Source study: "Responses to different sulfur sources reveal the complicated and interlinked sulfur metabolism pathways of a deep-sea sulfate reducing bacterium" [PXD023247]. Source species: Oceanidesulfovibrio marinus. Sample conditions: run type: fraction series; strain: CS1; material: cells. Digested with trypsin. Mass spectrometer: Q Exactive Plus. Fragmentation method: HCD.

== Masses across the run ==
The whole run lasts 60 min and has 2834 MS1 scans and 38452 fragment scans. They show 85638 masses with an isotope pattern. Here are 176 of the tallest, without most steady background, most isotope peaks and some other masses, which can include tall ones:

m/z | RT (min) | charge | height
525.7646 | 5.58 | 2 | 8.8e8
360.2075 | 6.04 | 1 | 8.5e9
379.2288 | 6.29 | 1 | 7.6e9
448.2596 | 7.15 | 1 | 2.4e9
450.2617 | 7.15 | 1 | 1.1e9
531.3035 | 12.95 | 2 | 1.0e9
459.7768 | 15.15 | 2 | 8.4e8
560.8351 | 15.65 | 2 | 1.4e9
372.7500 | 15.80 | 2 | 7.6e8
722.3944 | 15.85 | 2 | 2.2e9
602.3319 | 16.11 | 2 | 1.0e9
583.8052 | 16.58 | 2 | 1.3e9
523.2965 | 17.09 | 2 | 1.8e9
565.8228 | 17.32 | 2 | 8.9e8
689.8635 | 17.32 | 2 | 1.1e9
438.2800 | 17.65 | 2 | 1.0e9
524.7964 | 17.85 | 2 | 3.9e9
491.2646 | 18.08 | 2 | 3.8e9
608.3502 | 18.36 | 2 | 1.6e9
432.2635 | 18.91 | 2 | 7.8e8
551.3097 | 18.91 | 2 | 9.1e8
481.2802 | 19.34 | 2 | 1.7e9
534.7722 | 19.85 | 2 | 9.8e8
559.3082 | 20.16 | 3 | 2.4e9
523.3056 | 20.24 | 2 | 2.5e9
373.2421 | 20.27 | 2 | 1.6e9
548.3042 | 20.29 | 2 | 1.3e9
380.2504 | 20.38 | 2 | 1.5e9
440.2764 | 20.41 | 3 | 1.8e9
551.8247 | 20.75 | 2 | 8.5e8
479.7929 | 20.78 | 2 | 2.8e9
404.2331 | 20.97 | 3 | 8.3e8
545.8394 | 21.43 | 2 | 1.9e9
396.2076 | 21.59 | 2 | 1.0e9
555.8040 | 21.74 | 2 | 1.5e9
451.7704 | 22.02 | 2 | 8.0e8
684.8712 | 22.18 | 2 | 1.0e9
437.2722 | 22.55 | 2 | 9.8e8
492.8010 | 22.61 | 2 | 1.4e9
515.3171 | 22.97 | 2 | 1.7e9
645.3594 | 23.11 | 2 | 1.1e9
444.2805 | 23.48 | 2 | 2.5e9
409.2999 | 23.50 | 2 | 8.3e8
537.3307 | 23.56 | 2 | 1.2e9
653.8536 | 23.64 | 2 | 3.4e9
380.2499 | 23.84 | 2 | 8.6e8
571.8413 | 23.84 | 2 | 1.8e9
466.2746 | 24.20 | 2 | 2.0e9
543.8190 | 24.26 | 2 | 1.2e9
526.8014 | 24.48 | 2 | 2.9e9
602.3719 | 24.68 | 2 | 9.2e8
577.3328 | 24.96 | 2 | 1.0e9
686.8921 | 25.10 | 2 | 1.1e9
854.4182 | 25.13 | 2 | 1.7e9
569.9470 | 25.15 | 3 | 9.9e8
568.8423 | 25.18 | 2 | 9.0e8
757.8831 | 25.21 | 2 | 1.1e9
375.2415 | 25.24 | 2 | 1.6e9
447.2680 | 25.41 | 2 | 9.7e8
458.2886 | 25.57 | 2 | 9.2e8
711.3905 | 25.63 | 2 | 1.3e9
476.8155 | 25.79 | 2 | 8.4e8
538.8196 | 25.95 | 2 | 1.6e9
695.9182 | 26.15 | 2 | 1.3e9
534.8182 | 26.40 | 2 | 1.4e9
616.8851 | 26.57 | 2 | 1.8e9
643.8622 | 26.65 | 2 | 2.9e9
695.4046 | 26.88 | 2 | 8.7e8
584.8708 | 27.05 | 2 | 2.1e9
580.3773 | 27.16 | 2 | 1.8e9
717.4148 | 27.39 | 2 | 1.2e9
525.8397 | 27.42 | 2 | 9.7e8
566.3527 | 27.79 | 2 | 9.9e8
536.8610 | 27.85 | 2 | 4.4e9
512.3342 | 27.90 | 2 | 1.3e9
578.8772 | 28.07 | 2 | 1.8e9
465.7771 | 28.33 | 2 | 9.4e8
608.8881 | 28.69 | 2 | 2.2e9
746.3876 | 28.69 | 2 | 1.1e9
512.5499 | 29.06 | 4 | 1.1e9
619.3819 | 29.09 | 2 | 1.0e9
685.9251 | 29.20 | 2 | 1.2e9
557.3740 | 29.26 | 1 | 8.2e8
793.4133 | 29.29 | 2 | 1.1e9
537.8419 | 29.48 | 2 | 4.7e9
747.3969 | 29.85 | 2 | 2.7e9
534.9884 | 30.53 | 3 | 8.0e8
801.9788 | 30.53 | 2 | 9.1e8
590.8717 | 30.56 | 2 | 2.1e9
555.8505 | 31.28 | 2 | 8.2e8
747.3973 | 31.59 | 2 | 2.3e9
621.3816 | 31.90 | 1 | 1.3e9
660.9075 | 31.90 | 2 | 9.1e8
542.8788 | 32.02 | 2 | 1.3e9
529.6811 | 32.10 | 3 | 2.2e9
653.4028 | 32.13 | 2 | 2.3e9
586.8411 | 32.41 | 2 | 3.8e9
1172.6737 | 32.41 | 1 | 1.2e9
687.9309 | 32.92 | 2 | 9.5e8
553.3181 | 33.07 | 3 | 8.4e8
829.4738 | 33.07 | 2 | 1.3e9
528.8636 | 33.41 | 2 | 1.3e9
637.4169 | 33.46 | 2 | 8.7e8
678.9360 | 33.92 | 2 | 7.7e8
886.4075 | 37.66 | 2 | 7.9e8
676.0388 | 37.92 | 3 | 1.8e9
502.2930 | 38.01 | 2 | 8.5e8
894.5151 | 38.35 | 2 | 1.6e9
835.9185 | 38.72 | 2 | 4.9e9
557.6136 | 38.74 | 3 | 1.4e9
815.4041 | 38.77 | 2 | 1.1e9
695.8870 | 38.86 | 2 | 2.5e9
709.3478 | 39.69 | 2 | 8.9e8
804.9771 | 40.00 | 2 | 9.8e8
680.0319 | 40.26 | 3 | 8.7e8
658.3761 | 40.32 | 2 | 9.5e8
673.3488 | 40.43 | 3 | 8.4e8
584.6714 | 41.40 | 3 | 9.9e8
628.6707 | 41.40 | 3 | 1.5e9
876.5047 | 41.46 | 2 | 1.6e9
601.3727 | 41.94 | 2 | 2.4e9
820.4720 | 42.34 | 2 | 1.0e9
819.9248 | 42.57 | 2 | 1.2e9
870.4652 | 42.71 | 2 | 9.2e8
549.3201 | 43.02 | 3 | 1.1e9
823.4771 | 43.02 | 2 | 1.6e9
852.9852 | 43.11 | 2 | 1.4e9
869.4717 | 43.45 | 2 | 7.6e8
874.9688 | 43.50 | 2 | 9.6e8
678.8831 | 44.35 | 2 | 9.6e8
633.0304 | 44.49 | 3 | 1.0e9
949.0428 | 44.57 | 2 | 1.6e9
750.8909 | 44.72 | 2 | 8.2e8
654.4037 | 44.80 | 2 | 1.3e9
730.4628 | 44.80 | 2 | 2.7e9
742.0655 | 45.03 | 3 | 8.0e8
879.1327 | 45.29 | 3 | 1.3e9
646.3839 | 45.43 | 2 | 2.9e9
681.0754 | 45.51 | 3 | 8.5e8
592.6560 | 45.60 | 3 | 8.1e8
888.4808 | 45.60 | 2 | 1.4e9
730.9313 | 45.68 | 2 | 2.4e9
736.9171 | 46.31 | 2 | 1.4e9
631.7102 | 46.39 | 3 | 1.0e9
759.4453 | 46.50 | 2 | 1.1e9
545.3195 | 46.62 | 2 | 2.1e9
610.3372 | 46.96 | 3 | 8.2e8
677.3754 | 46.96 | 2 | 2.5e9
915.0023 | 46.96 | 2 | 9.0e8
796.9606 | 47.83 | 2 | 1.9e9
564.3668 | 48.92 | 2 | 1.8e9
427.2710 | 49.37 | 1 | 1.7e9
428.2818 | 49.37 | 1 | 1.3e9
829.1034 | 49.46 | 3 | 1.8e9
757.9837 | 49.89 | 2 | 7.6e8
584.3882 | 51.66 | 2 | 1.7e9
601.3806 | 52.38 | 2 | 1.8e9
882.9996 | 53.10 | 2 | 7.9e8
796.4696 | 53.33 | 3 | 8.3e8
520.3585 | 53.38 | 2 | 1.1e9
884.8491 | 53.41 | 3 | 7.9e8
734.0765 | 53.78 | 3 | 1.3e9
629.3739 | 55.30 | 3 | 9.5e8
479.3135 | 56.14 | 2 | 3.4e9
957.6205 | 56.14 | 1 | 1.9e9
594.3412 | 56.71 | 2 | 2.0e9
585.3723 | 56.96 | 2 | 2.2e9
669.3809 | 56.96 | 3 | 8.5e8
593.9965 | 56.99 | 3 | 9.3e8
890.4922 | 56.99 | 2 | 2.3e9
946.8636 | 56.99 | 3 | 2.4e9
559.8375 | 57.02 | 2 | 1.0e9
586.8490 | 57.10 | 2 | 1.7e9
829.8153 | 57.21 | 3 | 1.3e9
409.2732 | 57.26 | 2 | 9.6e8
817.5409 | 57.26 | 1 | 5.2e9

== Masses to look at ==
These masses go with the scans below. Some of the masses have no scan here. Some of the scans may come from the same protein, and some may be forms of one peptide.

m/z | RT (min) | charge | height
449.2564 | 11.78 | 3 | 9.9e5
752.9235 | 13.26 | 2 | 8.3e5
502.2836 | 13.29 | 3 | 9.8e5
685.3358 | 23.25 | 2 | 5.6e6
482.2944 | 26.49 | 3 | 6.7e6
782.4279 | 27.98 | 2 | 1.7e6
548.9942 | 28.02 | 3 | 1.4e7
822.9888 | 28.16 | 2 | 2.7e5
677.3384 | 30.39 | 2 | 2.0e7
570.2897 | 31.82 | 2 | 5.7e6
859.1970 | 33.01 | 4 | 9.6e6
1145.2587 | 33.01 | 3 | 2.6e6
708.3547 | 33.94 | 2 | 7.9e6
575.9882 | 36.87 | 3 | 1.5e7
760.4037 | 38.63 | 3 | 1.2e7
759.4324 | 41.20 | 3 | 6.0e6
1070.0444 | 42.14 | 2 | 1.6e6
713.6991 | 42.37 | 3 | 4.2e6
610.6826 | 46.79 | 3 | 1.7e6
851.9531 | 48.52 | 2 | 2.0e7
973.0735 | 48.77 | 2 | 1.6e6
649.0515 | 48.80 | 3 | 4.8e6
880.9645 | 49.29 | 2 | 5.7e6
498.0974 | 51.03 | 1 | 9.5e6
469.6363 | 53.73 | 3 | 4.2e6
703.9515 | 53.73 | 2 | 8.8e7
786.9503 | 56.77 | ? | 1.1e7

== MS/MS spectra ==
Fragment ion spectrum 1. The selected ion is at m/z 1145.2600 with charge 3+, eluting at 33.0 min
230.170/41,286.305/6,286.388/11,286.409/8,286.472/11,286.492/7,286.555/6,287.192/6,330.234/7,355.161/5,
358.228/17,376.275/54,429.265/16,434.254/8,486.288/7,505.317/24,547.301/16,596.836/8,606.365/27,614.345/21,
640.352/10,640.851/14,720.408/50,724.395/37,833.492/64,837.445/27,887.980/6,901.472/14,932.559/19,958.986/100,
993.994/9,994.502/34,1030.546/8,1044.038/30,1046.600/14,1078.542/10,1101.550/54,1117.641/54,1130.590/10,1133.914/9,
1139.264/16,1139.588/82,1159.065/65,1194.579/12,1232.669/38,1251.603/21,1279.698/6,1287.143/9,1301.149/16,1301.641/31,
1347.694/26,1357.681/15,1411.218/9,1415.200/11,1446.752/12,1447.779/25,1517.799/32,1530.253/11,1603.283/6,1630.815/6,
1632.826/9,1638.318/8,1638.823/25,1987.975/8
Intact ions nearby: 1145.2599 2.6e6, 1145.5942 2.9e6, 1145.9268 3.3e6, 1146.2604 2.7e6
Matched peaks: y1+ +K(+229.16) = 376.275 | y2+ +E = 505.317 | y3+ +T = 606.365 | y4+ +N = 720.408 | y5+ +L = 833.492 | y6+ +V = 932.559 | y7+ +N = 1046.600 | y8+ +A = 1117.641 | y9+ +D = 1232.669 | y10+ +D = 1347.694 | y11+ +V = 1446.752 | y12+ +A = 1517.799 | y13+ +D = 1632.826 | y16++ +PEQ = 993.994 | b1+ +(+229.16)-G = 287.192 | b2+ +A = 358.228 | b3+ +A = 429.265 | b4+ +G = 486.288 | b6+ +GA = 614.345 | b8++ +PR = 434.254 | b10++ +PE = 547.301 | b11++ +V = 596.836 | b12+ +S = 1279.698 | b12++ = 640.352 | b14+ +PA = 1447.779 | b14++ = 724.395 | b16++ +PE = 837.445 | b17++ +Q = 901.472 | b18++ +D = 958.986 | b19++ +A = 994.502 | b20++ +V = 1044.038 | b21++ +D = 1101.550 | b22++ +D = 1159.065 | b23++ +A = 1194.579 | b24++ +N = 1251.603 | b25++ +V = 1301.149 | b26++ +L = 1357.681 | y28-NH3++ = 1530.253 | a2+ = 330.234 | parent-H2O+++ = 1139.264 | parent-NH3+++ = 1139.588 | internal PEQ = 355.161 | intact tag = 230.170 | b12++ isotope = 640.851 | b25++ isotope = 1301.641
Peptide: (+229.16)-GAAGGAPRPEVSPAPEQDAVDDANVLNTEK(+229.16)
Posterior probability: 99%
From: Sensory/regulatory protein RpfC (DQK91_00785, A0A6P1ZMH7)

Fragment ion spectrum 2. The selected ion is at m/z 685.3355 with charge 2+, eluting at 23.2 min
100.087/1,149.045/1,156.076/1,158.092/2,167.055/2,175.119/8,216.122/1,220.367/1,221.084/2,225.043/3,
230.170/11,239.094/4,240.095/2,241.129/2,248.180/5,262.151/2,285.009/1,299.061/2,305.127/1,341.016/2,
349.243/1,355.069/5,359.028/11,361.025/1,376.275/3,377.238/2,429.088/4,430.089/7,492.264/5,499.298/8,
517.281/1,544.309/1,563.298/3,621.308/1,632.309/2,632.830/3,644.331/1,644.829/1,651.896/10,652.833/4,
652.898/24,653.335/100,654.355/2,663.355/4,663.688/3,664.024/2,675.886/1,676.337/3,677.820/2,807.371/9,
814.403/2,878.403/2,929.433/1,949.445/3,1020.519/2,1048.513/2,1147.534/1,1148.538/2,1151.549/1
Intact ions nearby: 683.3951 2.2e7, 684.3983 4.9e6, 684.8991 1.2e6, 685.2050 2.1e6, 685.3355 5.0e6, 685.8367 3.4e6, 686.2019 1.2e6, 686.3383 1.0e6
Matched peaks: y1+ +R = 175.119 | y5+ = 563.298 | b1+ +(+229.16)-F = 377.238 | b2+ +D = 492.264 | b3+ +E = 621.308 | b5+ +AD = 807.371 | b6+ +A = 878.403 | b7+ +A = 949.445 | b8+ +V = 1048.513 | y1-NH3+ = 158.092 | y2-NH3+ = 305.127 | y5-CH4SO+ = 499.298 | y8-CH4SO+ = 814.403 | y9-CH4SO+ = 929.433 | a1+ = 349.243 | a8+ = 1020.519 | parent-CH4SO++ = 653.335 | intact tag = 230.170
Peptide: (+229.16)-FDEADAAVM(+15.99)R
Posterior probability: 90%
From: Sensory/regulatory protein RpfC (DQK91_00785, A0A6P1ZMH7)

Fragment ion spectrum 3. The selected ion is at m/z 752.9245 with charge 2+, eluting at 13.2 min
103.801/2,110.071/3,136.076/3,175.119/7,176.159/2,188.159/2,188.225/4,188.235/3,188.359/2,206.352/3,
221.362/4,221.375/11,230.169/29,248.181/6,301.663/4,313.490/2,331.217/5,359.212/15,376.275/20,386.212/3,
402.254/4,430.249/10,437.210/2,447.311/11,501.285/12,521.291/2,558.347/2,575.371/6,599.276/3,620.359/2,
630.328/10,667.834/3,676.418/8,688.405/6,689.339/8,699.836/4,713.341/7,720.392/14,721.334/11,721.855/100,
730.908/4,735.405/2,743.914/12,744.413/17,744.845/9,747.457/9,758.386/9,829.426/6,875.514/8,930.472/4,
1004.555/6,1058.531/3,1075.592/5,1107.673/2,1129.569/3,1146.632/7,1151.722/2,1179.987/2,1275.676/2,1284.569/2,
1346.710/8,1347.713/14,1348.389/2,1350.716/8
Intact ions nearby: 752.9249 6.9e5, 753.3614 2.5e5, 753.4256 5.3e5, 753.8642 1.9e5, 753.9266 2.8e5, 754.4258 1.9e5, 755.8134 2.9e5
Matched peaks: y1+ +K(+229.16) = 376.275 | y2+ +A = 447.311 | y3+ +Q = 575.371 | y4+ +T = 676.418 | y5+ +A = 747.457 | y6+ +Q = 875.514 | y7+ +E = 1004.555 | y8+ +A = 1075.592 | y9+ +A = 1146.632 | b1+ +(+229.16)-E = 359.212 | b2+ +A = 430.249 | b3+ +A = 501.285 | b4+ +E = 630.328 | b5+ +Q = 758.386 | b6+ +A = 829.426 | b7+ +T = 930.472 | b8+ +Q = 1058.531 | b9+ +A = 1129.569 | y3-NH3+ = 558.347 | a1+ = 331.217 | a2+ = 402.254 | parent-H2O++ = 743.914 | parent-NH3++ = 744.413 | intact tag = 230.169
Peptide: (+229.16)-EAAEQATQAK(+229.16)
Posterior probability: 99%
From: Sensory/regulatory protein RpfC (DQK91_00785, A0A6P1ZMH7)

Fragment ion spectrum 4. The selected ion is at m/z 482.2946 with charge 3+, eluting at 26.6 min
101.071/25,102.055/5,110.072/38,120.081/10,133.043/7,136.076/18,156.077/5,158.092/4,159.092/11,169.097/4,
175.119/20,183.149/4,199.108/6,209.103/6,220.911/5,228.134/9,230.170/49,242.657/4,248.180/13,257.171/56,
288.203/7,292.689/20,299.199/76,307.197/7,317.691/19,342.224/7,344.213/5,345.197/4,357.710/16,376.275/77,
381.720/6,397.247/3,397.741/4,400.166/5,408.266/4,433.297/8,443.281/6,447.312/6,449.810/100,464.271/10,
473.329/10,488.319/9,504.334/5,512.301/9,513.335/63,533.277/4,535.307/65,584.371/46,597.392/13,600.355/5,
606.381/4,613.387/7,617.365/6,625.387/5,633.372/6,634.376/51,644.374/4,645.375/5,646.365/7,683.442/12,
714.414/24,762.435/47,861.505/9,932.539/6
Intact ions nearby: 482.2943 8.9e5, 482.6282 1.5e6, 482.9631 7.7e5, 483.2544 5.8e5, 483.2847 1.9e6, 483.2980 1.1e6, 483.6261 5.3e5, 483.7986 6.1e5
Matched peaks: y1+ +K(+229.16) = 376.275 | y2+ +H = 513.335 | y2++ = 257.171 | y3+ +A = 584.371 | y3++ = 292.689 | y4+ +V = 683.442 | y4++ = 342.224 | b2+ +(+229.16)-SF = 464.271 | b3+ +A = 535.307 | b4+ +V = 634.376 | b5+ +Q = 762.435 | b6+ +V = 861.505 | b7+ +A = 932.539 | y5-NH3++ = 397.741 | a4+ = 606.381 | internal AH = 209.103 | internal VQ = 228.134 | imm(Q) = 101.071 | imm(H) = 110.072 | imm(F) = 120.081 | intact tag = 230.170
Peptide: (+229.16)-SFAVQVAHK(+229.16)
Posterior probability: 99%
From: Sensory/regulatory protein RpfC (DQK91_00785, A0A6P1ZMH7)

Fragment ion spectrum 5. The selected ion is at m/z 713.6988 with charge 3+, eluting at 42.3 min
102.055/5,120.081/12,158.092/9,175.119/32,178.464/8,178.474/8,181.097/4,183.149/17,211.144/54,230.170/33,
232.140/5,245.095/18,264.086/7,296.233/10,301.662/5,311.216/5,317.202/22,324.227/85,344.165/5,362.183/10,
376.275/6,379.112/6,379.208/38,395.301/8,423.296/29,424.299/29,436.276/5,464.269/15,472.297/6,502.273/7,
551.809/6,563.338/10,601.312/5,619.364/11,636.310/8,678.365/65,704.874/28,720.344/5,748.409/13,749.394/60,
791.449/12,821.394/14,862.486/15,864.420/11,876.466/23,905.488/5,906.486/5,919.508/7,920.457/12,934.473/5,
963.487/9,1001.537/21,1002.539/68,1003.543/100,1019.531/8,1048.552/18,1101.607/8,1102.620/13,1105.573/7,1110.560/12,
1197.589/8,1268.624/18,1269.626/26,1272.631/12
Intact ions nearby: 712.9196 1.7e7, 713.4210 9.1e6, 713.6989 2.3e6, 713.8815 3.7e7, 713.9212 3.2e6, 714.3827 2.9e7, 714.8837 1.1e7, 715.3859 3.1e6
Matched peaks: y1+ +R = 175.119 | y2+ +G = 232.140 | y6+ = 720.344 | y7+ +T = 821.394 | y8+ +V = 920.457 | y9+ +V = 1019.531 | b2+ +(+229.16)-EI = 472.297 | b3+ +F = 619.364 | b4+ +E = 748.409 | b5+ +Q = 876.466 | y1-NH3+ = 158.092 | imm(E) = 102.055 | imm(F) = 120.081 | intact tag = 230.170
Peptide: (+229.16)-EIFEQPM(+15.99)VVTNC(+57.02)LTGR
Posterior probability: 90%
From: Glutamine--fructose-6-phosphate aminotransferase [isomerizing] (glmS, A0ABX6NHY8)
Likely interfering peptide: (+229.16)-SFVDIAGEGFR, charge 2, m/z 713.88; its peaks: y3+ = 379.208 | b2+ = 464.269 | b3+ = 563.338 | y6+ = 636.310 | b4+ = 678.365 | y7+ = 749.394 | b5+ = 791.449 | b6+ = 862.486 | y8+ = 864.420 | b7+ = 919.508 | y9+ = 963.487 | b8+ = 1048.552 | b9+ = 1105.573 | y10+ = 1110.560

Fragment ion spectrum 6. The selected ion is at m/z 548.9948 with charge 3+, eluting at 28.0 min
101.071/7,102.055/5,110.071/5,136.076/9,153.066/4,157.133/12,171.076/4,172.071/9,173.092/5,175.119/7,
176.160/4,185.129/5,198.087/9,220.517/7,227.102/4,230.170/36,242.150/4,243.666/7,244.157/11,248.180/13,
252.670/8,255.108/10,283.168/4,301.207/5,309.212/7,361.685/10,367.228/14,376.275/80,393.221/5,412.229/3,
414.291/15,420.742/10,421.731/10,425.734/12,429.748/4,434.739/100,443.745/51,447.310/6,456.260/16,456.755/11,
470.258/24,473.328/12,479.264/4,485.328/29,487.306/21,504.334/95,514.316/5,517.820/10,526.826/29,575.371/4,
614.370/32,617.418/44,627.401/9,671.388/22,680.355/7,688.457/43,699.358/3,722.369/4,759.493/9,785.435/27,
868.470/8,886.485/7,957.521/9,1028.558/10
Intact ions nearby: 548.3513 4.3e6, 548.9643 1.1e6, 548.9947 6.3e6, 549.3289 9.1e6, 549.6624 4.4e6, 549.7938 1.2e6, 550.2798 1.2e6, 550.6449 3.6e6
Matched peaks: y1+ +K(+229.16) = 376.275 | y2+ +Q = 504.334 | y2++ = 252.670 | y3+ +L = 617.418 | y3++ = 309.212 | y4+ +A = 688.457 | y5+ +A = 759.493 | b1+ +(+229.16)-A = 301.207 | b2+ +L = 414.291 | b3+ +A = 485.328 | b4+ +E = 614.370 | b5+ +G = 671.388 | b6+ +N = 785.435 | b7+ +T = 886.485 | b8+ +A = 957.521 | b9+ +A = 1028.558 | y2-NH3+ = 487.306 | y2-NH3++ = 244.157 | b7-H2O+ = 868.470 | internal LA-CO = 157.133 | internal GN = 172.071 | internal TA = 173.092 | internal LA = 185.129 | internal LQ = 242.150 | imm(Q) = 101.071 | imm(E) = 102.055 | intact tag = 230.170
Peptide: (+229.16)-ALAEGNTAALQK(+229.16)
Posterior probability: 99%
From: Sensory/regulatory protein RpfC (DQK91_00785, A0A6P1ZMH7)

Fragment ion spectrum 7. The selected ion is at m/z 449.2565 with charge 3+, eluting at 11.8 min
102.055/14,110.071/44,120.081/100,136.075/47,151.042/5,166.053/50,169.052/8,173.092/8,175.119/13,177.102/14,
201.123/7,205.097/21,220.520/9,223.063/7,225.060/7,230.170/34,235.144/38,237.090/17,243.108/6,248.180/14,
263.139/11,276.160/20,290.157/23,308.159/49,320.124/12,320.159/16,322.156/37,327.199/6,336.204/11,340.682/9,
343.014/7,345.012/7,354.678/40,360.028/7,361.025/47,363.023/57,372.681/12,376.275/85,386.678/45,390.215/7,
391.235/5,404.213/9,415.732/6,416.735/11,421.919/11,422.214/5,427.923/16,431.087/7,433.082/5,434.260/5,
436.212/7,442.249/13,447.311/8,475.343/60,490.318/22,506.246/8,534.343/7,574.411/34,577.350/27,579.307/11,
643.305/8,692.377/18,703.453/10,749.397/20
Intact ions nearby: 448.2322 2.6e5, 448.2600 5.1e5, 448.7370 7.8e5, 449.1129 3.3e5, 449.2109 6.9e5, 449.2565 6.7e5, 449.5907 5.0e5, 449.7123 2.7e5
Matched peaks: y1+ +K(+229.16) = 376.275 | y2+ +V = 475.343 | y3+ +V = 574.411 | y4+ +E = 703.453 | b2+ +(+229.16)-M(+15.99)E = 506.246 | b3+ +H = 643.305 | b3++ = 322.156 | b4++ +E = 386.678 | b5++ +V = 436.212 | b2-CH4SO+ = 442.249 | b3-CH4SO+ = 579.307 | parent-CH4SO+++ = 427.923 | imm(E) = 102.055 | imm(H) = 110.071 | intact tag = 230.170
Peptide: (+229.16)-M(+15.99)EHEVVK(+229.16)
Posterior probability: 99%
From: Sensory/regulatory protein RpfC (DQK91_00785, A0A6P1ZMH7)

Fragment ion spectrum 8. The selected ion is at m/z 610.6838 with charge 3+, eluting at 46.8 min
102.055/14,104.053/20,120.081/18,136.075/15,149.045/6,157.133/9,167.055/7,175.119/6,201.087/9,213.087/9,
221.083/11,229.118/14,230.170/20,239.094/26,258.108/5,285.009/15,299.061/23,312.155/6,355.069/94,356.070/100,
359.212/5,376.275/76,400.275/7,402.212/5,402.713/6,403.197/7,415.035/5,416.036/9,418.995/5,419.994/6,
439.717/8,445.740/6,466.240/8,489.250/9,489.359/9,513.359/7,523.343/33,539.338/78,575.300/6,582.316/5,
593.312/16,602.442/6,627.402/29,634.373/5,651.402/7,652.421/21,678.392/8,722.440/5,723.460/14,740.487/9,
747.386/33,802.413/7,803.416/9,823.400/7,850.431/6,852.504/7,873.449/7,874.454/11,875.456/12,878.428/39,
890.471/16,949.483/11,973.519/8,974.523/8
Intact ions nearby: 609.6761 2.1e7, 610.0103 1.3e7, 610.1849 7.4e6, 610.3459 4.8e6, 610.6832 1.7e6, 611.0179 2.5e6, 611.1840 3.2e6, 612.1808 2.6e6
Matched peaks: y1+ +R = 175.119 | y4+ +YGA = 466.240 | y6+ +VI = 678.392 | y8+ +PD = 890.471 | y8++ = 445.740 | b2+ +(+229.16)-AV = 400.275 | b3+ +I = 513.359 | b4+ +N = 627.402 | b5+ +L = 740.487 | y8-NH3+ = 873.449 | y11-H2O++ = 593.312 | b5-NH3+ = 723.460 | imm(E) = 102.055 | imm(Y) = 136.075 | intact tag = 230.170
Peptide: (+229.16)-AVINLAEPDVIYGAR
Posterior probability: 85%
From: Glutamine--fructose-6-phosphate aminotransferase [isomerizing] (glmS, A0ABX6NHY8)

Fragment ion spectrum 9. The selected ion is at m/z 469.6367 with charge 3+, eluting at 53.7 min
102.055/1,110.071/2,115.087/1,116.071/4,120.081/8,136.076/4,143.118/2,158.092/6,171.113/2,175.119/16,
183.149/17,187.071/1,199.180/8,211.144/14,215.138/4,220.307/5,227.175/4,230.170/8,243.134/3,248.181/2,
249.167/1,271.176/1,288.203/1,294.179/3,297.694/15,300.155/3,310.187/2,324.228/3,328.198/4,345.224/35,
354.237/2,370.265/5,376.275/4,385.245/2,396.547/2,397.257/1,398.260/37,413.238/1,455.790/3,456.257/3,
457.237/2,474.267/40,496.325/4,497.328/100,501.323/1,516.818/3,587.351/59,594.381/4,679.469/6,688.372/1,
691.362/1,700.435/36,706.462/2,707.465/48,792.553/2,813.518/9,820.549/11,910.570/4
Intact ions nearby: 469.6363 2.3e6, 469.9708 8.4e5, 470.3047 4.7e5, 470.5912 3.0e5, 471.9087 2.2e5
Matched peaks: y1+ +R = 175.119 | y2+ +L = 288.203 | y3+ +G = 345.224 | y4+ +E = 474.267 | y5+ +I = 587.351 | y5++ = 294.179 | y6+ +I = 700.435 | y7+ +L = 813.518 | y8+ +P = 910.570 | y8++ = 455.790 | b2+ +(+229.16)-PA = 398.260 | b3+ +V = 497.328 | b4+ +P = 594.381 | b5+ +L = 707.465 | b6+ +I = 820.549 | y1-NH3+ = 158.092 | y2-NH3+ = 271.176 | y3-NH3+ = 328.198 | y4-H2O+ = 456.257 | y4-NH3+ = 457.237 | a2+ = 370.265 | a5+ = 679.469 | a6+ = 792.553 | internal AV-CO = 143.118 | internal AV = 171.113 | internal PL-CO = 183.149 | internal EG = 187.071 | internal LI-CO = 199.180 | internal PL = 211.144 | internal IE-CO = 215.138 | internal LI = 227.175 | internal IE = 243.134 | internal IEG = 300.155 | internal PLI = 324.228 | internal IIEG = 413.238 | imm(E) = 102.055 | intact tag = 230.170
Peptide: (+229.16)-PAVPLIIEGLR
Posterior probability: 99%
From: Glutamine--fructose-6-phosphate aminotransferase [isomerizing] (glmS, A0ABX6NHY8)

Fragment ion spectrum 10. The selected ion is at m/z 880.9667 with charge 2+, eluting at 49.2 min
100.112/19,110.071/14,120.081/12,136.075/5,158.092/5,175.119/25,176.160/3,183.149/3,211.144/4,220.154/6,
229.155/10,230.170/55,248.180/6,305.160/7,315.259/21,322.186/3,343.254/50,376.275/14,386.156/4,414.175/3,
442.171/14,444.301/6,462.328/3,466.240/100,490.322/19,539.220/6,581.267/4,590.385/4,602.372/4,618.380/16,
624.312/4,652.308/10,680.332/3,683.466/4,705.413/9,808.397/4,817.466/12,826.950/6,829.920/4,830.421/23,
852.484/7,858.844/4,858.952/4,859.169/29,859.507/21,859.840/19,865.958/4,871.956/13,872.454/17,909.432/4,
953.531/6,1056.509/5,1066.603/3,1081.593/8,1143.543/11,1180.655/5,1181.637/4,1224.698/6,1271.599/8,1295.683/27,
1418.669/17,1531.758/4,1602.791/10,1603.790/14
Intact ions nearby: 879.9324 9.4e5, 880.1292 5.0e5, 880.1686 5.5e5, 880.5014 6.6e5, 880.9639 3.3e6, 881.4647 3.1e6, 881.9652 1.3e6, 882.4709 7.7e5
Matched peaks: y1+ +R = 175.119 | y2+ +F = 322.186 | y4+ +GS = 466.240 | y5+ +D = 581.267 | y6+ +V = 680.332 | y7+ +Q = 808.397 | y9+ +FT = 1056.509 | y10+ +S = 1143.543 | y11+ +Q = 1271.599 | y12+ +F = 1418.669 | b1+ +(+229.16)-L = 343.254 | b2+ +F = 490.322 | b3+ +Q = 618.380 | b4+ +S = 705.413 | b5+ +F = 852.484 | b6+ +T = 953.531 | b7+ +Q = 1081.593 | b8+ +V = 1180.655 | b9+ +D = 1295.683 | y1-NH3+ = 158.092 | y2-NH3+ = 305.160 | a1+ = 315.259 | a2+ = 462.328 | a3+ = 590.385 | parent-H2O++ = 871.956 | parent-NH3++ = 872.454 | imm(F) = 120.081 | intact tag = 230.170
Peptide: (+229.16)-LFQSFTQVDGSFR
Posterior probability: 99%
From: Sensory/regulatory protein RpfC (DQK91_00785, A0A6P1ZMH7)

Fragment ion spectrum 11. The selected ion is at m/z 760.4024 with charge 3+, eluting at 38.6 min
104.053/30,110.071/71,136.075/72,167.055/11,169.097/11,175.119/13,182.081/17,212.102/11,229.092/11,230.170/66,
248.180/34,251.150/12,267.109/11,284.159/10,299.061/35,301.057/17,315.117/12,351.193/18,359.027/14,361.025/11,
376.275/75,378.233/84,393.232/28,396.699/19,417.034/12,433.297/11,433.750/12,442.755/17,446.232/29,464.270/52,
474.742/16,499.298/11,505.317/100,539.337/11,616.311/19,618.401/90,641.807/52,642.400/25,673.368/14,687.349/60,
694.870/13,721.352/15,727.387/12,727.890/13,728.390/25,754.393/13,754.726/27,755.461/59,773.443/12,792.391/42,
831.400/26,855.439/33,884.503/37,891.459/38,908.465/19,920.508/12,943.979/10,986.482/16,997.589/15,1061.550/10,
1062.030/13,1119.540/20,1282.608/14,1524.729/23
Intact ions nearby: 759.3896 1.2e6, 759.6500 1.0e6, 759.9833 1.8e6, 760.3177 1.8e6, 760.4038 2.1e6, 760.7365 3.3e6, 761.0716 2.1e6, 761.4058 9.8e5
Matched peaks: y1+ +K(+229.16) = 376.275 | y2+ +E = 505.317 | y3+ +L = 618.401 | y4+ +H = 755.461 | y4++ = 378.233 | y5+ +E = 884.503 | y5++ = 442.755 | y6+ +L = 997.589 | y6++ = 499.298 | y10++ = 694.870 | y14++ = 908.465 | y15++ +A = 943.979 | b1+ +(+229.16)-Y = 393.232 | b2+ +A = 464.270 | b4+ +PC(+57.02) = 721.352 | b5+ +A = 792.391 | b6+ +V = 891.459 | b9+ +GGN = 1119.540 | b10+ +Y = 1282.608 | b12+ +LE = 1524.729 | b13++ +H = 831.400 | y5-H2O++ = 433.750 | parent-H2O+++ = 754.393 | parent-NH3+++ = 754.726 | internal AP = 169.097 | internal GGN = 229.092 | internal HL = 251.150 | internal EH = 267.109 | imm(H) = 110.071 | imm(Y) = 136.075 | intact tag = 230.170
Peptide: (+229.16)-YAPC(+57.02)AVGGNYLEHLEK(+229.16)
Posterior probability: 99%
From: Sensory/regulatory protein RpfC (DQK91_00785, A0A6P1ZMH7)

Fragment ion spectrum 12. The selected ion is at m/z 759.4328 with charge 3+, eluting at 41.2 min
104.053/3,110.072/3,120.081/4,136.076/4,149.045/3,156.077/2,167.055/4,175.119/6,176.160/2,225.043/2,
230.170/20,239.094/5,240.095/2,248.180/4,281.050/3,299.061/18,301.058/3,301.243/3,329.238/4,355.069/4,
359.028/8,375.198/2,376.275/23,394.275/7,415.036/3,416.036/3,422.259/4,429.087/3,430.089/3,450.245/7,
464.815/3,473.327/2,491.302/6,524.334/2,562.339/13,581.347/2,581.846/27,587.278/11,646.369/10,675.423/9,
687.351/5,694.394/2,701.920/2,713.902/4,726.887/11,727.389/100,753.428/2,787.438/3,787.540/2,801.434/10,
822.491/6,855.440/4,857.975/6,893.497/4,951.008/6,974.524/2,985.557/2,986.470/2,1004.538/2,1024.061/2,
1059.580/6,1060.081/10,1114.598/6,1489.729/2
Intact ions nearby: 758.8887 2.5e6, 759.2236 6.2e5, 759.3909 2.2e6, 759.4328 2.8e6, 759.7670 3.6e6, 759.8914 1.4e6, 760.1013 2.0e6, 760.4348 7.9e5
Matched peaks: y1+ +K(+229.16) = 376.275 | y2+ +D = 491.302 | y3+ +A = 562.339 | y4+ +L = 675.423 | y5+ +F = 822.491 | y6+ +Y = 985.557 | y7+ +E = 1114.598 | y10+ +PYD = 1489.729 | y12++ +TK(+229.16) = 974.524 | b1+ +(+229.16)-V = 329.238 | b3+ +TK(+229.16) = 787.540 | b3++ = 394.275 | b5++ +PY = 524.334 | b6++ +D = 581.846 | b7++ +E = 646.369 | b9++ +YF = 801.434 | b10++ +L = 857.975 | b11++ +A = 893.497 | b12++ +D = 951.008 | a1+ = 301.243 | parent-H2O+++ = 753.428 | imm(F) = 120.081 | imm(Y) = 136.076 | intact tag = 230.170
Peptide: (+229.16)-VTK(+229.16)PYDEYFLADK(+229.16)
Posterior probability: 99%
From: Sensory/regulatory protein RpfC (DQK91_00785, A0A6P1ZMH7)

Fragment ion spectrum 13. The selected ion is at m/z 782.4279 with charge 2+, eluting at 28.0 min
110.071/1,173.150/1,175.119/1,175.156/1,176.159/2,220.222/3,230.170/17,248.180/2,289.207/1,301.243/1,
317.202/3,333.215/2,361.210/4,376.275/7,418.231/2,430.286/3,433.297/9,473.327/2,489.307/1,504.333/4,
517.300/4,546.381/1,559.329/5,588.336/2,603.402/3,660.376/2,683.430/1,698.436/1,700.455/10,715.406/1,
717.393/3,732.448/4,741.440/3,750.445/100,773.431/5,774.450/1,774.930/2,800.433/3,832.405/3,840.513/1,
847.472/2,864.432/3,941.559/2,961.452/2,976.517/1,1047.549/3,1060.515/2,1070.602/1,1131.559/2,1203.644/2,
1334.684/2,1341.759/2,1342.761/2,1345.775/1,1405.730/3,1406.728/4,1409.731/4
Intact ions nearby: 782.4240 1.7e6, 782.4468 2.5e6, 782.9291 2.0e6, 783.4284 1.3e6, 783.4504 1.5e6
Matched peaks: y1+ +K(+229.16) = 376.275 | y2+ +G = 433.297 | y3+ +A = 504.333 | y4+ +V = 603.402 | y5+ +E = 732.448 | y6+ +D = 847.472 | y7+ +E = 976.517 | y8+ +A = 1047.549 | y10+ +GV = 1203.644 | b1+ +(+229.16)-M = 361.210 | b2+ +G = 418.231 | b3+ +V = 517.300 | b4+ +A = 588.336 | b6+ +ED = 832.405 | b7+ +E = 961.452 | b8+ +V = 1060.515 | b9+ +A = 1131.559 | a1+ = 333.215 | a3+ = 489.307 | intact tag = 230.170
Peptide: (+229.16)-MGVAEDEVAGK(+229.16)
Posterior probability: 99%
From: Sensory/regulatory protein RpfC (DQK91_00785, A0A6P1ZMH7)

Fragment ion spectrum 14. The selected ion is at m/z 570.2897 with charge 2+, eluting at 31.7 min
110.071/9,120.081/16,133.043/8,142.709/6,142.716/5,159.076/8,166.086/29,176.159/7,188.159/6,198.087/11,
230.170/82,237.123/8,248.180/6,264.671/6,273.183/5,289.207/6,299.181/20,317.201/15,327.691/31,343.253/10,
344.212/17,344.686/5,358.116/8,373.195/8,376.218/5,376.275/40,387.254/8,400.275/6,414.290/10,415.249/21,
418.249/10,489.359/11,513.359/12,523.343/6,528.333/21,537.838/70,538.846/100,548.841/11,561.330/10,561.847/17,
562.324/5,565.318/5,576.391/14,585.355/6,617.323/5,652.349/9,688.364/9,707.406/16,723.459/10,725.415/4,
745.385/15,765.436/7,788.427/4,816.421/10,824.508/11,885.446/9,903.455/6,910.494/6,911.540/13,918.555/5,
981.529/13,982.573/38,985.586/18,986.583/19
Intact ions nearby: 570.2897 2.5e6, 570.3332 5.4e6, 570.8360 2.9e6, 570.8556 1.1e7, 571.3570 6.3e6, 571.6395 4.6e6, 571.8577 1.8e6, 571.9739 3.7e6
Matched peaks: y1+ +F = 166.086 | y2+ +A = 237.123 | b2+ +(+229.16)-GL = 400.275 | b3+ +Q = 528.333 | b4+ +C(+57.02) = 688.364 | b5+ +G = 745.385 | b6+ +A = 816.421 | b7+ +S = 903.455 | b7-H2O+ = 885.446 | a6+ = 788.427 | imm(F) = 120.081 | imm(C(cam)) = 133.043 | intact tag = 230.170
Peptide: (+229.16)-GLQC(+57.02)GASAF
Posterior probability: 90%
From: Sensory/regulatory protein RpfC (DQK91_00785, A0A6P1ZMH7)

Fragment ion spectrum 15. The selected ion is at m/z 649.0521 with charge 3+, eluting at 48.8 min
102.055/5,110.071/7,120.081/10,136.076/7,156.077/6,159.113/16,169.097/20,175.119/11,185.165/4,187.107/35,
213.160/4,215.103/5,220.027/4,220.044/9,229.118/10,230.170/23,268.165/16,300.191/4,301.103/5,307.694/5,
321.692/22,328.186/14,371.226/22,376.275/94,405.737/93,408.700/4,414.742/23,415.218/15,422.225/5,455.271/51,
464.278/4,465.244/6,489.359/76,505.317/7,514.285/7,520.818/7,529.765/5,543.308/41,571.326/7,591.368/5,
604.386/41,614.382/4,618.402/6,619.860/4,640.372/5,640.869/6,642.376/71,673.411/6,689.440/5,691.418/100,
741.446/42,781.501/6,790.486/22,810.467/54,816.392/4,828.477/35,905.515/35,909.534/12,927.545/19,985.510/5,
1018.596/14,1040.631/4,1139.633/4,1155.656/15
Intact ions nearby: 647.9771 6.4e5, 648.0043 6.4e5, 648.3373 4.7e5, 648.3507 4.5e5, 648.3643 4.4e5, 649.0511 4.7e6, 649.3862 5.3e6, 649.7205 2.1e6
Matched peaks: y1+ +K(+229.16) = 376.275 | y2+ +L = 489.359 | y3+ +D = 604.386 | y4+ +S = 691.418 | y5+ +V = 790.486 | y6+ +D = 905.515 | y7+ +L = 1018.596 | b4+ = 543.308 | b5+ +V = 642.376 | b6+ +V = 741.446 | b7+ +S = 828.477 | b8+ +V = 927.545 | b9+ +L = 1040.631 | b10+ +D = 1155.656 | y4-H2O+ = 673.411 | b7-H2O+ = 810.467 | b8-H2O+ = 909.534 | a5+ = 614.382 | internal VS-CO = 159.113 | internal VS-H2O = 169.097 | internal VL-CO = 185.165 | internal VS = 187.107 | internal VL = 213.160 | internal DV = 215.103 | internal LD = 229.118 | internal SVL = 300.191 | internal VLD = 328.186 | internal SVLD = 415.218 | intact tag = 230.170
Peptide: (+229.16)-QGGAVVSVLDVSDLK(+229.16)
Posterior probability: 99%
From: Sensory/regulatory protein RpfC (DQK91_00785, A0A6P1ZMH7)

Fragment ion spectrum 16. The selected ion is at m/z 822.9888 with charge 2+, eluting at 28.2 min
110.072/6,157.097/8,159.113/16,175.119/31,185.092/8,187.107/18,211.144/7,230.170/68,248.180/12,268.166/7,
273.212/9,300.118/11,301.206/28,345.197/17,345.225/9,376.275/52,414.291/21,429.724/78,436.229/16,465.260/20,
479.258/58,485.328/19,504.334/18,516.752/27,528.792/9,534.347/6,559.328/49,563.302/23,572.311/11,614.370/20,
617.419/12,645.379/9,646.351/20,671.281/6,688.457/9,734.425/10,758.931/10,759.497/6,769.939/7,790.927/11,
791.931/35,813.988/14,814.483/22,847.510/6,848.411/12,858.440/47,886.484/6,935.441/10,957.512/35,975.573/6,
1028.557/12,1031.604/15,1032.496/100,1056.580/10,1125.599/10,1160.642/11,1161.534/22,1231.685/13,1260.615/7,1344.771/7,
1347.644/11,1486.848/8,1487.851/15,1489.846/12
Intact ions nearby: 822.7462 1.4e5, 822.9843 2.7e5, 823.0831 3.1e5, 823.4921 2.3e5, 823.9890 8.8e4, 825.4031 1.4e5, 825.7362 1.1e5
Same neutral mass as scan 6, in a different charge state and at about the same time. Recurring here: that scan's b7+, b8+, b9+, y1+, y2+, y3+, y4+ and y5+.
Matched peaks: y1+ +K(+229.16) = 376.275 | y2+ +Q = 504.334 | y3+ +L = 617.419 | y4+ +A = 688.457 | y5+ +A = 759.497 | y8+ +GNT = 1031.604 | y9+ +E = 1160.642 | y10+ +A = 1231.685 | y11+ +L = 1344.771 | b1+ +(+229.16)-A = 301.206 | b2+ +L = 414.291 | b3+ +A = 485.328 | b4+ +E = 614.370 | b7+ +GNT = 886.484 | b8+ +A = 957.512 | b9+ +A = 1028.557 | y9-NH3++ = 572.311 | a1+ = 273.212 | parent-H2O++ = 813.988 | intact tag = 230.170 | parent-H2O++ isotope = 814.483
Peptide: (+229.16)-ALAEGNTAALQK(+229.16)
Posterior probability: 99%
From: Sensory/regulatory protein RpfC (DQK91_00785, A0A6P1ZMH7)

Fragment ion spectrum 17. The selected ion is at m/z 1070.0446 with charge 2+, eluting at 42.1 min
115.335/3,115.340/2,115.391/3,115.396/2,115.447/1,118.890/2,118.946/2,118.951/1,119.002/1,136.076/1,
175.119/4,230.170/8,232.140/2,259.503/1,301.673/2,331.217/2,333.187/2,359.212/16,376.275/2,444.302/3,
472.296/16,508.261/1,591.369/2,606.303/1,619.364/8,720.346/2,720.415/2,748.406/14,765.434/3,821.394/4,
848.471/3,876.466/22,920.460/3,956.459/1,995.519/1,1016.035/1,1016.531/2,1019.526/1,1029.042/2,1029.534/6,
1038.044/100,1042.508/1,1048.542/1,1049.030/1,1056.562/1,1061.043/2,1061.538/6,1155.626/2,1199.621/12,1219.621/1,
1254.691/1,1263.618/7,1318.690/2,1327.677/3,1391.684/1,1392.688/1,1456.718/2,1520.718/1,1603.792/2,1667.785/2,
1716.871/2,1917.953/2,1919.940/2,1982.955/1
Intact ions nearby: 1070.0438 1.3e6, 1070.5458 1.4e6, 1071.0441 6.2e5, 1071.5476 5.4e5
The same neutral mass as scan 5, at another charge and at about the same time. The peaks in common include that scan's b4+, b5+, y1+, y2+, y6+, y7+, y8+ and y9+.
Matched peaks: y1+ +R = 175.119 | y2+ +G = 232.140 | y3+ +T = 333.187 | y5+ +C(+57.02)L = 606.303 | y6+ +N = 720.346 | y7+ +T = 821.394 | y8+ +V = 920.460 | y9+ +V = 1019.526 | y11+ +PM(+15.99) = 1263.618 | y12+ +Q = 1391.684 | y13+ +E = 1520.718 | y14+ +F = 1667.785 | b1+ +(+229.16)-E = 359.212 | b2+ +I = 472.296 | b3+ +F = 619.364 | b4+ +E = 748.406 | b5+ +Q = 876.466 | b8+ +PM(+15.99)V = 1219.621 | b9+ +V = 1318.690 | y11-CH4SO+ = 1199.621 | y12-CH4SO+ = 1327.677 | y13-CH4SO+ = 1456.718 | y14-CH4SO+ = 1603.792 | y15-CH4SO+ = 1716.871 | b8-CH4SO+ = 1155.626 | b9-CH4SO+ = 1254.691 | a1+ = 331.217 | a2+ = 444.302 | a3+ = 591.369 | a4+ = 720.415 | a5+ = 848.471 | parent-CH4SO++ = 1038.044 | parent-H2O++ = 1061.043 | intact tag = 230.170 | parent-H2O++ isotope = 1061.538 | y12+ isotope = 1392.688
Peptide: (+229.16)-EIFEQPM(+15.99)VVTNC(+57.02)LTGR
Posterior probability: 99%
From: Glutamine--fructose-6-phosphate aminotransferase [isomerizing] (glmS, A0ABX6NHY8)

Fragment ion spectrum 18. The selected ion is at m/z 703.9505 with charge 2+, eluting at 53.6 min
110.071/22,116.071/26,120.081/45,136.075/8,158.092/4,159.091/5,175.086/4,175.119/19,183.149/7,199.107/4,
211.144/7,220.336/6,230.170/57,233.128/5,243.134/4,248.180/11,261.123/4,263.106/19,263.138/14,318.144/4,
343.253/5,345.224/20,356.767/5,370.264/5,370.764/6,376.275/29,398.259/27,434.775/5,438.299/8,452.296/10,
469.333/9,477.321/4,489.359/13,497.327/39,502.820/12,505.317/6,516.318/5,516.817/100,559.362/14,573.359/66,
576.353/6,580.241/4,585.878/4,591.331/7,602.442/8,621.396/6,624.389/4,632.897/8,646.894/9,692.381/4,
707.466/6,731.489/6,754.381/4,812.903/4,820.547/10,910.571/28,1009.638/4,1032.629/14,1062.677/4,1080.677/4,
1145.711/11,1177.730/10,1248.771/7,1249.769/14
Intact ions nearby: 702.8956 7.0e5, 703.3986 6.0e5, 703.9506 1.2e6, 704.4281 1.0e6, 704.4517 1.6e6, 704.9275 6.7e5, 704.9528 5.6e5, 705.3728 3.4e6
The same neutral mass as scan 9, at another charge and at about the same time. Shared peaks include scan 9's b2+, b3+, b5+, b6+, y1+, y3+ and y8+.
Matched peaks: y1+ +R = 175.119 | y3+ +GL = 345.224 | y8+ = 910.571 | y9+ +V = 1009.638 | y10+ +A = 1080.677 | b2+ +(+229.16)-PA = 398.259 | b3+ +V = 497.327 | b5+ +PL = 707.466 | b6+ +I = 820.547 | b8+ +IE = 1062.677 | y1-NH3+ = 158.092 | a2+ = 370.264 | a3+ = 469.333 | intact tag = 230.170
Peptide: (+229.16)-PAVPLIIEGLR
Posterior probability: 99%
From: Glutamine--fructose-6-phosphate aminotransferase [isomerizing] (glmS, A0ABX6NHY8)

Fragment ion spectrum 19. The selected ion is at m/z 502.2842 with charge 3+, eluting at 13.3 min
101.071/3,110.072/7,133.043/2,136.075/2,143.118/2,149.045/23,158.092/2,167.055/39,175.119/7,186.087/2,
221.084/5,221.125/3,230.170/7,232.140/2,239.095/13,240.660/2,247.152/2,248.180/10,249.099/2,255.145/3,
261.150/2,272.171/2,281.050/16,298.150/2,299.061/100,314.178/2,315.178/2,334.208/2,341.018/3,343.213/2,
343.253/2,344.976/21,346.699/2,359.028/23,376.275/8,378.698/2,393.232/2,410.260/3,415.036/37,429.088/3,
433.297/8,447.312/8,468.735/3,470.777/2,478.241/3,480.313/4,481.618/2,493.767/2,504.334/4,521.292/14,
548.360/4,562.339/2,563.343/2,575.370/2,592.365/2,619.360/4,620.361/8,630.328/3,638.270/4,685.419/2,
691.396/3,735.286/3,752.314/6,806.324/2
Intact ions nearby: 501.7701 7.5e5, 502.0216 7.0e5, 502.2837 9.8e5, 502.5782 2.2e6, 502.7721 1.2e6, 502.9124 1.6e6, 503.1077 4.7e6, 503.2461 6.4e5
The same neutral mass as scan 3, at another charge and at about the same time. The peaks in common include scan 3's b4+, y1+, y2+ and y3+.
Matched peaks: y1+ +K(+229.16) = 376.275 | y2+ +A = 447.312 | y3+ +Q = 575.370 | b4+ = 630.328 | imm(Q) = 101.071 | intact tag = 230.170
Peptide: (+229.16)-EAAEQATQAK(+229.16)
Posterior probability: 90%
From: Sensory/regulatory protein RpfC (DQK91_00785, A0A6P1ZMH7)

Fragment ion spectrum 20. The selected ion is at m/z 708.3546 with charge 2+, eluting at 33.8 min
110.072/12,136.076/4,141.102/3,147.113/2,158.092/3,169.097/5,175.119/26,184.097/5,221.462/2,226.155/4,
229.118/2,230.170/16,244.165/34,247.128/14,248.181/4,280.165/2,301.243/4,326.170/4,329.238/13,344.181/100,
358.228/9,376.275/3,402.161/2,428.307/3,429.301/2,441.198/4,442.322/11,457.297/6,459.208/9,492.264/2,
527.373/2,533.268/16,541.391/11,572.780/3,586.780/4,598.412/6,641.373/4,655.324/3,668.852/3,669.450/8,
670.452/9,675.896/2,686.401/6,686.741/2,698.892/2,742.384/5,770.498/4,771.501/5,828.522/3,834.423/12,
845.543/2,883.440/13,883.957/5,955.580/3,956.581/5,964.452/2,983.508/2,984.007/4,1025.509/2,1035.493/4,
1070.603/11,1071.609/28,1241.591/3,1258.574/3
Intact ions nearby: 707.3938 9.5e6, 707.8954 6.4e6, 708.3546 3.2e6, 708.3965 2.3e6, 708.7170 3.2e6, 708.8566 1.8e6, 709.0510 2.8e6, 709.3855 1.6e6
Matched peaks: y1+ +R = 175.119 | y5+ = 533.268 | b2+ +(+229.16)-DF = 492.264 | b3+ +Y = 655.324 | b5+ +LD = 883.440 | b7+ +AA = 1025.509 | b9+ +TD = 1241.591 | y1-NH3+ = 158.092 | imm(Y) = 136.076 | intact tag = 230.170
Peptide: (+229.16)-DFYLDAATDR
Posterior probability: 90%
From: Fmu (Sun) domain-containing protein (E8L03_14360, A0ABX6NHC5)

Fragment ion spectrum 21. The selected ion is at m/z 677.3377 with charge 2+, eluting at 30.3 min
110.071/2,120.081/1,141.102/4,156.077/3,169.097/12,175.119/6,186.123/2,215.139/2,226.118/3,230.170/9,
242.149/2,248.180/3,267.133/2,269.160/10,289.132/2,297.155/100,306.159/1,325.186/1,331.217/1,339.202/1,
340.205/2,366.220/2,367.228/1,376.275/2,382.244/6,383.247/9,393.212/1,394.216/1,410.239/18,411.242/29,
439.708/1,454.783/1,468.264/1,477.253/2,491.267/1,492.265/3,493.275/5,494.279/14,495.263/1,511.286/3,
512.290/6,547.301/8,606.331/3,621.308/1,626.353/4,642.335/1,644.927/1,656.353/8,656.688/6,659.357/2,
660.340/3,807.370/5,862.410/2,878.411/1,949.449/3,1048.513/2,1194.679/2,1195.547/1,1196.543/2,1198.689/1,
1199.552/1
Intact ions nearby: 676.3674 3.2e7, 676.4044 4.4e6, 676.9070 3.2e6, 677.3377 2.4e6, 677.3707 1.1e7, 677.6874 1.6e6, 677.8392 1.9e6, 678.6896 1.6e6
Against scan 2, the neutral mass is about 16.00 Da lighter. The peaks in common include scan 2's b2+, b3+, b5+, b6+, b7+, b8+ and y1+. Moved by the same mass: scan 2's y5+ to 547.301.
Matched peaks: y1+ +R = 175.119 | y2+ +M = 306.159 | y5+ +AAV = 547.301 | y8+ +EAD = 862.410 | b2+ +(+229.16)-FD = 492.265 | b3+ +E = 621.308 | b5+ +AD = 807.370 | b6+ +A = 878.411 | b7+ +A = 949.449 | b8+ +V = 1048.513 | y2-NH3+ = 289.132 | imm(F) = 120.081 | intact tag = 230.170
Peptide: (+229.16)-FDEADAAVMR
Posterior probability: 90%
From: Sensory/regulatory protein RpfC (DQK91_00785, A0A6P1ZMH7)

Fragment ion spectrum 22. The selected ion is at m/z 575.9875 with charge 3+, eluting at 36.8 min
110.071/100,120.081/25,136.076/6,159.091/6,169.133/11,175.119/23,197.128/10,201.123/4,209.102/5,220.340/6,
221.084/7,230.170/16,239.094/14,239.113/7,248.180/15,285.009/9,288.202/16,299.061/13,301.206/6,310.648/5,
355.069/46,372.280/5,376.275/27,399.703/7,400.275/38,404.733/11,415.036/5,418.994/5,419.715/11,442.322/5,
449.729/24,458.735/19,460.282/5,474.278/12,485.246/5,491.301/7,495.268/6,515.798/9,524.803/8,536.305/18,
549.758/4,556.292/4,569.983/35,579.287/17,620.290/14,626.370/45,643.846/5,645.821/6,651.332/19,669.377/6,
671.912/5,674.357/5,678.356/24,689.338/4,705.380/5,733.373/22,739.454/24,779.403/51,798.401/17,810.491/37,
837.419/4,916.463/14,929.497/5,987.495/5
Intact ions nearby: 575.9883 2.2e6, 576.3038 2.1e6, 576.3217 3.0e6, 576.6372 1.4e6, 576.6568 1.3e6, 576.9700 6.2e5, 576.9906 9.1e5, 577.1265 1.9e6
Matched peaks: y1+ +R = 175.119 | y4+ +FQE = 579.287 | y5+ +V = 678.356 | y6+ +T = 779.403 | y7+ +H = 916.463 | y7++ = 458.735 | y8+ +A = 987.495 | b1+ +(+229.16)-A = 301.206 | b2+ +V = 400.275 | b4+ +PE = 626.370 | b5+ +L = 739.454 | b6+ +A = 810.491 | b7++ +H = 474.278 | b8++ +T = 524.803 | y7-H2O++ = 449.729 | y8-H2O++ = 485.246 | b8-H2O++ = 515.798 | a2+ = 372.280 | parent-H2O+++ = 569.983 | internal VP-CO = 169.133 | internal VP = 197.128 | internal TV = 201.123 | internal AH = 209.102 | internal HT = 239.113 | imm(H) = 110.071 | imm(F) = 120.081 | intact tag = 230.170
Peptide: (+229.16)-AVPELAHTVFQER
Posterior probability: 99%
From: Fmu (Sun) domain-containing protein (E8L03_14360, A0ABX6NHC5)

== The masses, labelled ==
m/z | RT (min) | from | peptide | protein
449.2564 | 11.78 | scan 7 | (+229.16)-M(+15.99)EHEVVK(+229.16) | Sensory/regulatory protein RpfC (A0A6P1ZMH7)
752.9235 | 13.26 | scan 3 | (+229.16)-EAAEQATQAK(+229.16) | Sensory/regulatory protein RpfC (A0A6P1ZMH7)
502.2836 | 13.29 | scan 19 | (+229.16)-EAAEQATQAK(+229.16) | Sensory/regulatory protein RpfC (A0A6P1ZMH7)
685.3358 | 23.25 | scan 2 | (+229.16)-FDEADAAVM(+15.99)R | Sensory/regulatory protein RpfC (A0A6P1ZMH7)
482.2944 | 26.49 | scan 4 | (+229.16)-SFAVQVAHK(+229.16) | Sensory/regulatory protein RpfC (A0A6P1ZMH7)
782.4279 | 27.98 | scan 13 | (+229.16)-MGVAEDEVAGK(+229.16) | Sensory/regulatory protein RpfC (A0A6P1ZMH7)
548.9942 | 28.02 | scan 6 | (+229.16)-ALAEGNTAALQK(+229.16) | Sensory/regulatory protein RpfC (A0A6P1ZMH7)
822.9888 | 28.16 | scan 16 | (+229.16)-ALAEGNTAALQK(+229.16) | Sensory/regulatory protein RpfC (A0A6P1ZMH7)
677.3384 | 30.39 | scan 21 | (+229.16)-FDEADAAVMR | Sensory/regulatory protein RpfC (A0A6P1ZMH7)
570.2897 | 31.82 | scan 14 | (+229.16)-GLQC(+57.02)GASAF | Sensory/regulatory protein RpfC (A0A6P1ZMH7)
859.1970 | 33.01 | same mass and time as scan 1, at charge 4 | (+229.16)-GAAGGAPRPEVSPAPEQDAVDDANVLNTEK(+229.16) | Sensory/regulatory protein RpfC (A0A6P1ZMH7)
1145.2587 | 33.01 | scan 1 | (+229.16)-GAAGGAPRPEVSPAPEQDAVDDANVLNTEK(+229.16) | Sensory/regulatory protein RpfC (A0A6P1ZMH7)
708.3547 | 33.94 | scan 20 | (+229.16)-DFYLDAATDR | Fmu (Sun) domain-containing protein (A0ABX6NHC5)
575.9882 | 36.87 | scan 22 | (+229.16)-AVPELAHTVFQER | Fmu (Sun) domain-containing protein (A0ABX6NHC5)
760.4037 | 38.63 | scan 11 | (+229.16)-YAPC(+57.02)AVGGNYLEHLEK(+229.16) | Sensory/regulatory protein RpfC (A0A6P1ZMH7)
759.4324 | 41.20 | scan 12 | (+229.16)-VTK(+229.16)PYDEYFLADK(+229.16) | Sensory/regulatory protein RpfC (A0A6P1ZMH7)
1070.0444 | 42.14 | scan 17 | (+229.16)-EIFEQPM(+15.99)VVTNC(+57.02)LTGR | glmS
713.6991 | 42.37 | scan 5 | (+229.16)-EIFEQPM(+15.99)VVTNC(+57.02)LTGR | glmS
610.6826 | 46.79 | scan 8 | (+229.16)-AVINLAEPDVIYGAR | glmS
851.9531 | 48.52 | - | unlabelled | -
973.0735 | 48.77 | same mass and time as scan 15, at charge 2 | (+229.16)-QGGAVVSVLDVSDLK(+229.16) | Sensory/regulatory protein RpfC (A0A6P1ZMH7)
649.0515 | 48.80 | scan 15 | (+229.16)-QGGAVVSVLDVSDLK(+229.16) | Sensory/regulatory protein RpfC (A0A6P1ZMH7)
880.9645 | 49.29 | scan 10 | (+229.16)-LFQSFTQVDGSFR | Sensory/regulatory protein RpfC (A0A6P1ZMH7)
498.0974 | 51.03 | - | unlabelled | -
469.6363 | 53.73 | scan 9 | (+229.16)-PAVPLIIEGLR | glmS
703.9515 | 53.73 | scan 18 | (+229.16)-PAVPLIIEGLR | glmS
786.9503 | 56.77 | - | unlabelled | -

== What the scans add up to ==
- Scans 1, 2, 3, 4, 6, 7, 10, 11, 12, 13, 14, 15, 16, 19 and 21: 12 peptides of Sensory/regulatory protein RpfC (DQK91_00785, A0A6P1ZMH7). These scans cover residues 105-126, 234-249, 306-320, 364-374, 388-397, 449-455, 458-467, 552-560, 643-655, 869-898 and 931-942 of its 1008 residues.
- Scans 5, 8, 9, 17 and 18: 3 peptides of Glutamine--fructose-6-phosphate aminotransferase [isomerizing] (glmS, A0ABX6NHY8). These scans cover residues 12-22, 170-184 and 267-282 of its 615 residues.
- Scans 20 and 22: 2 peptides of Fmu (Sun) domain-containing protein (E8L03_14360, A0ABX6NHC5). These scans cover residues 151-160 and 181-193 of its 455 residues.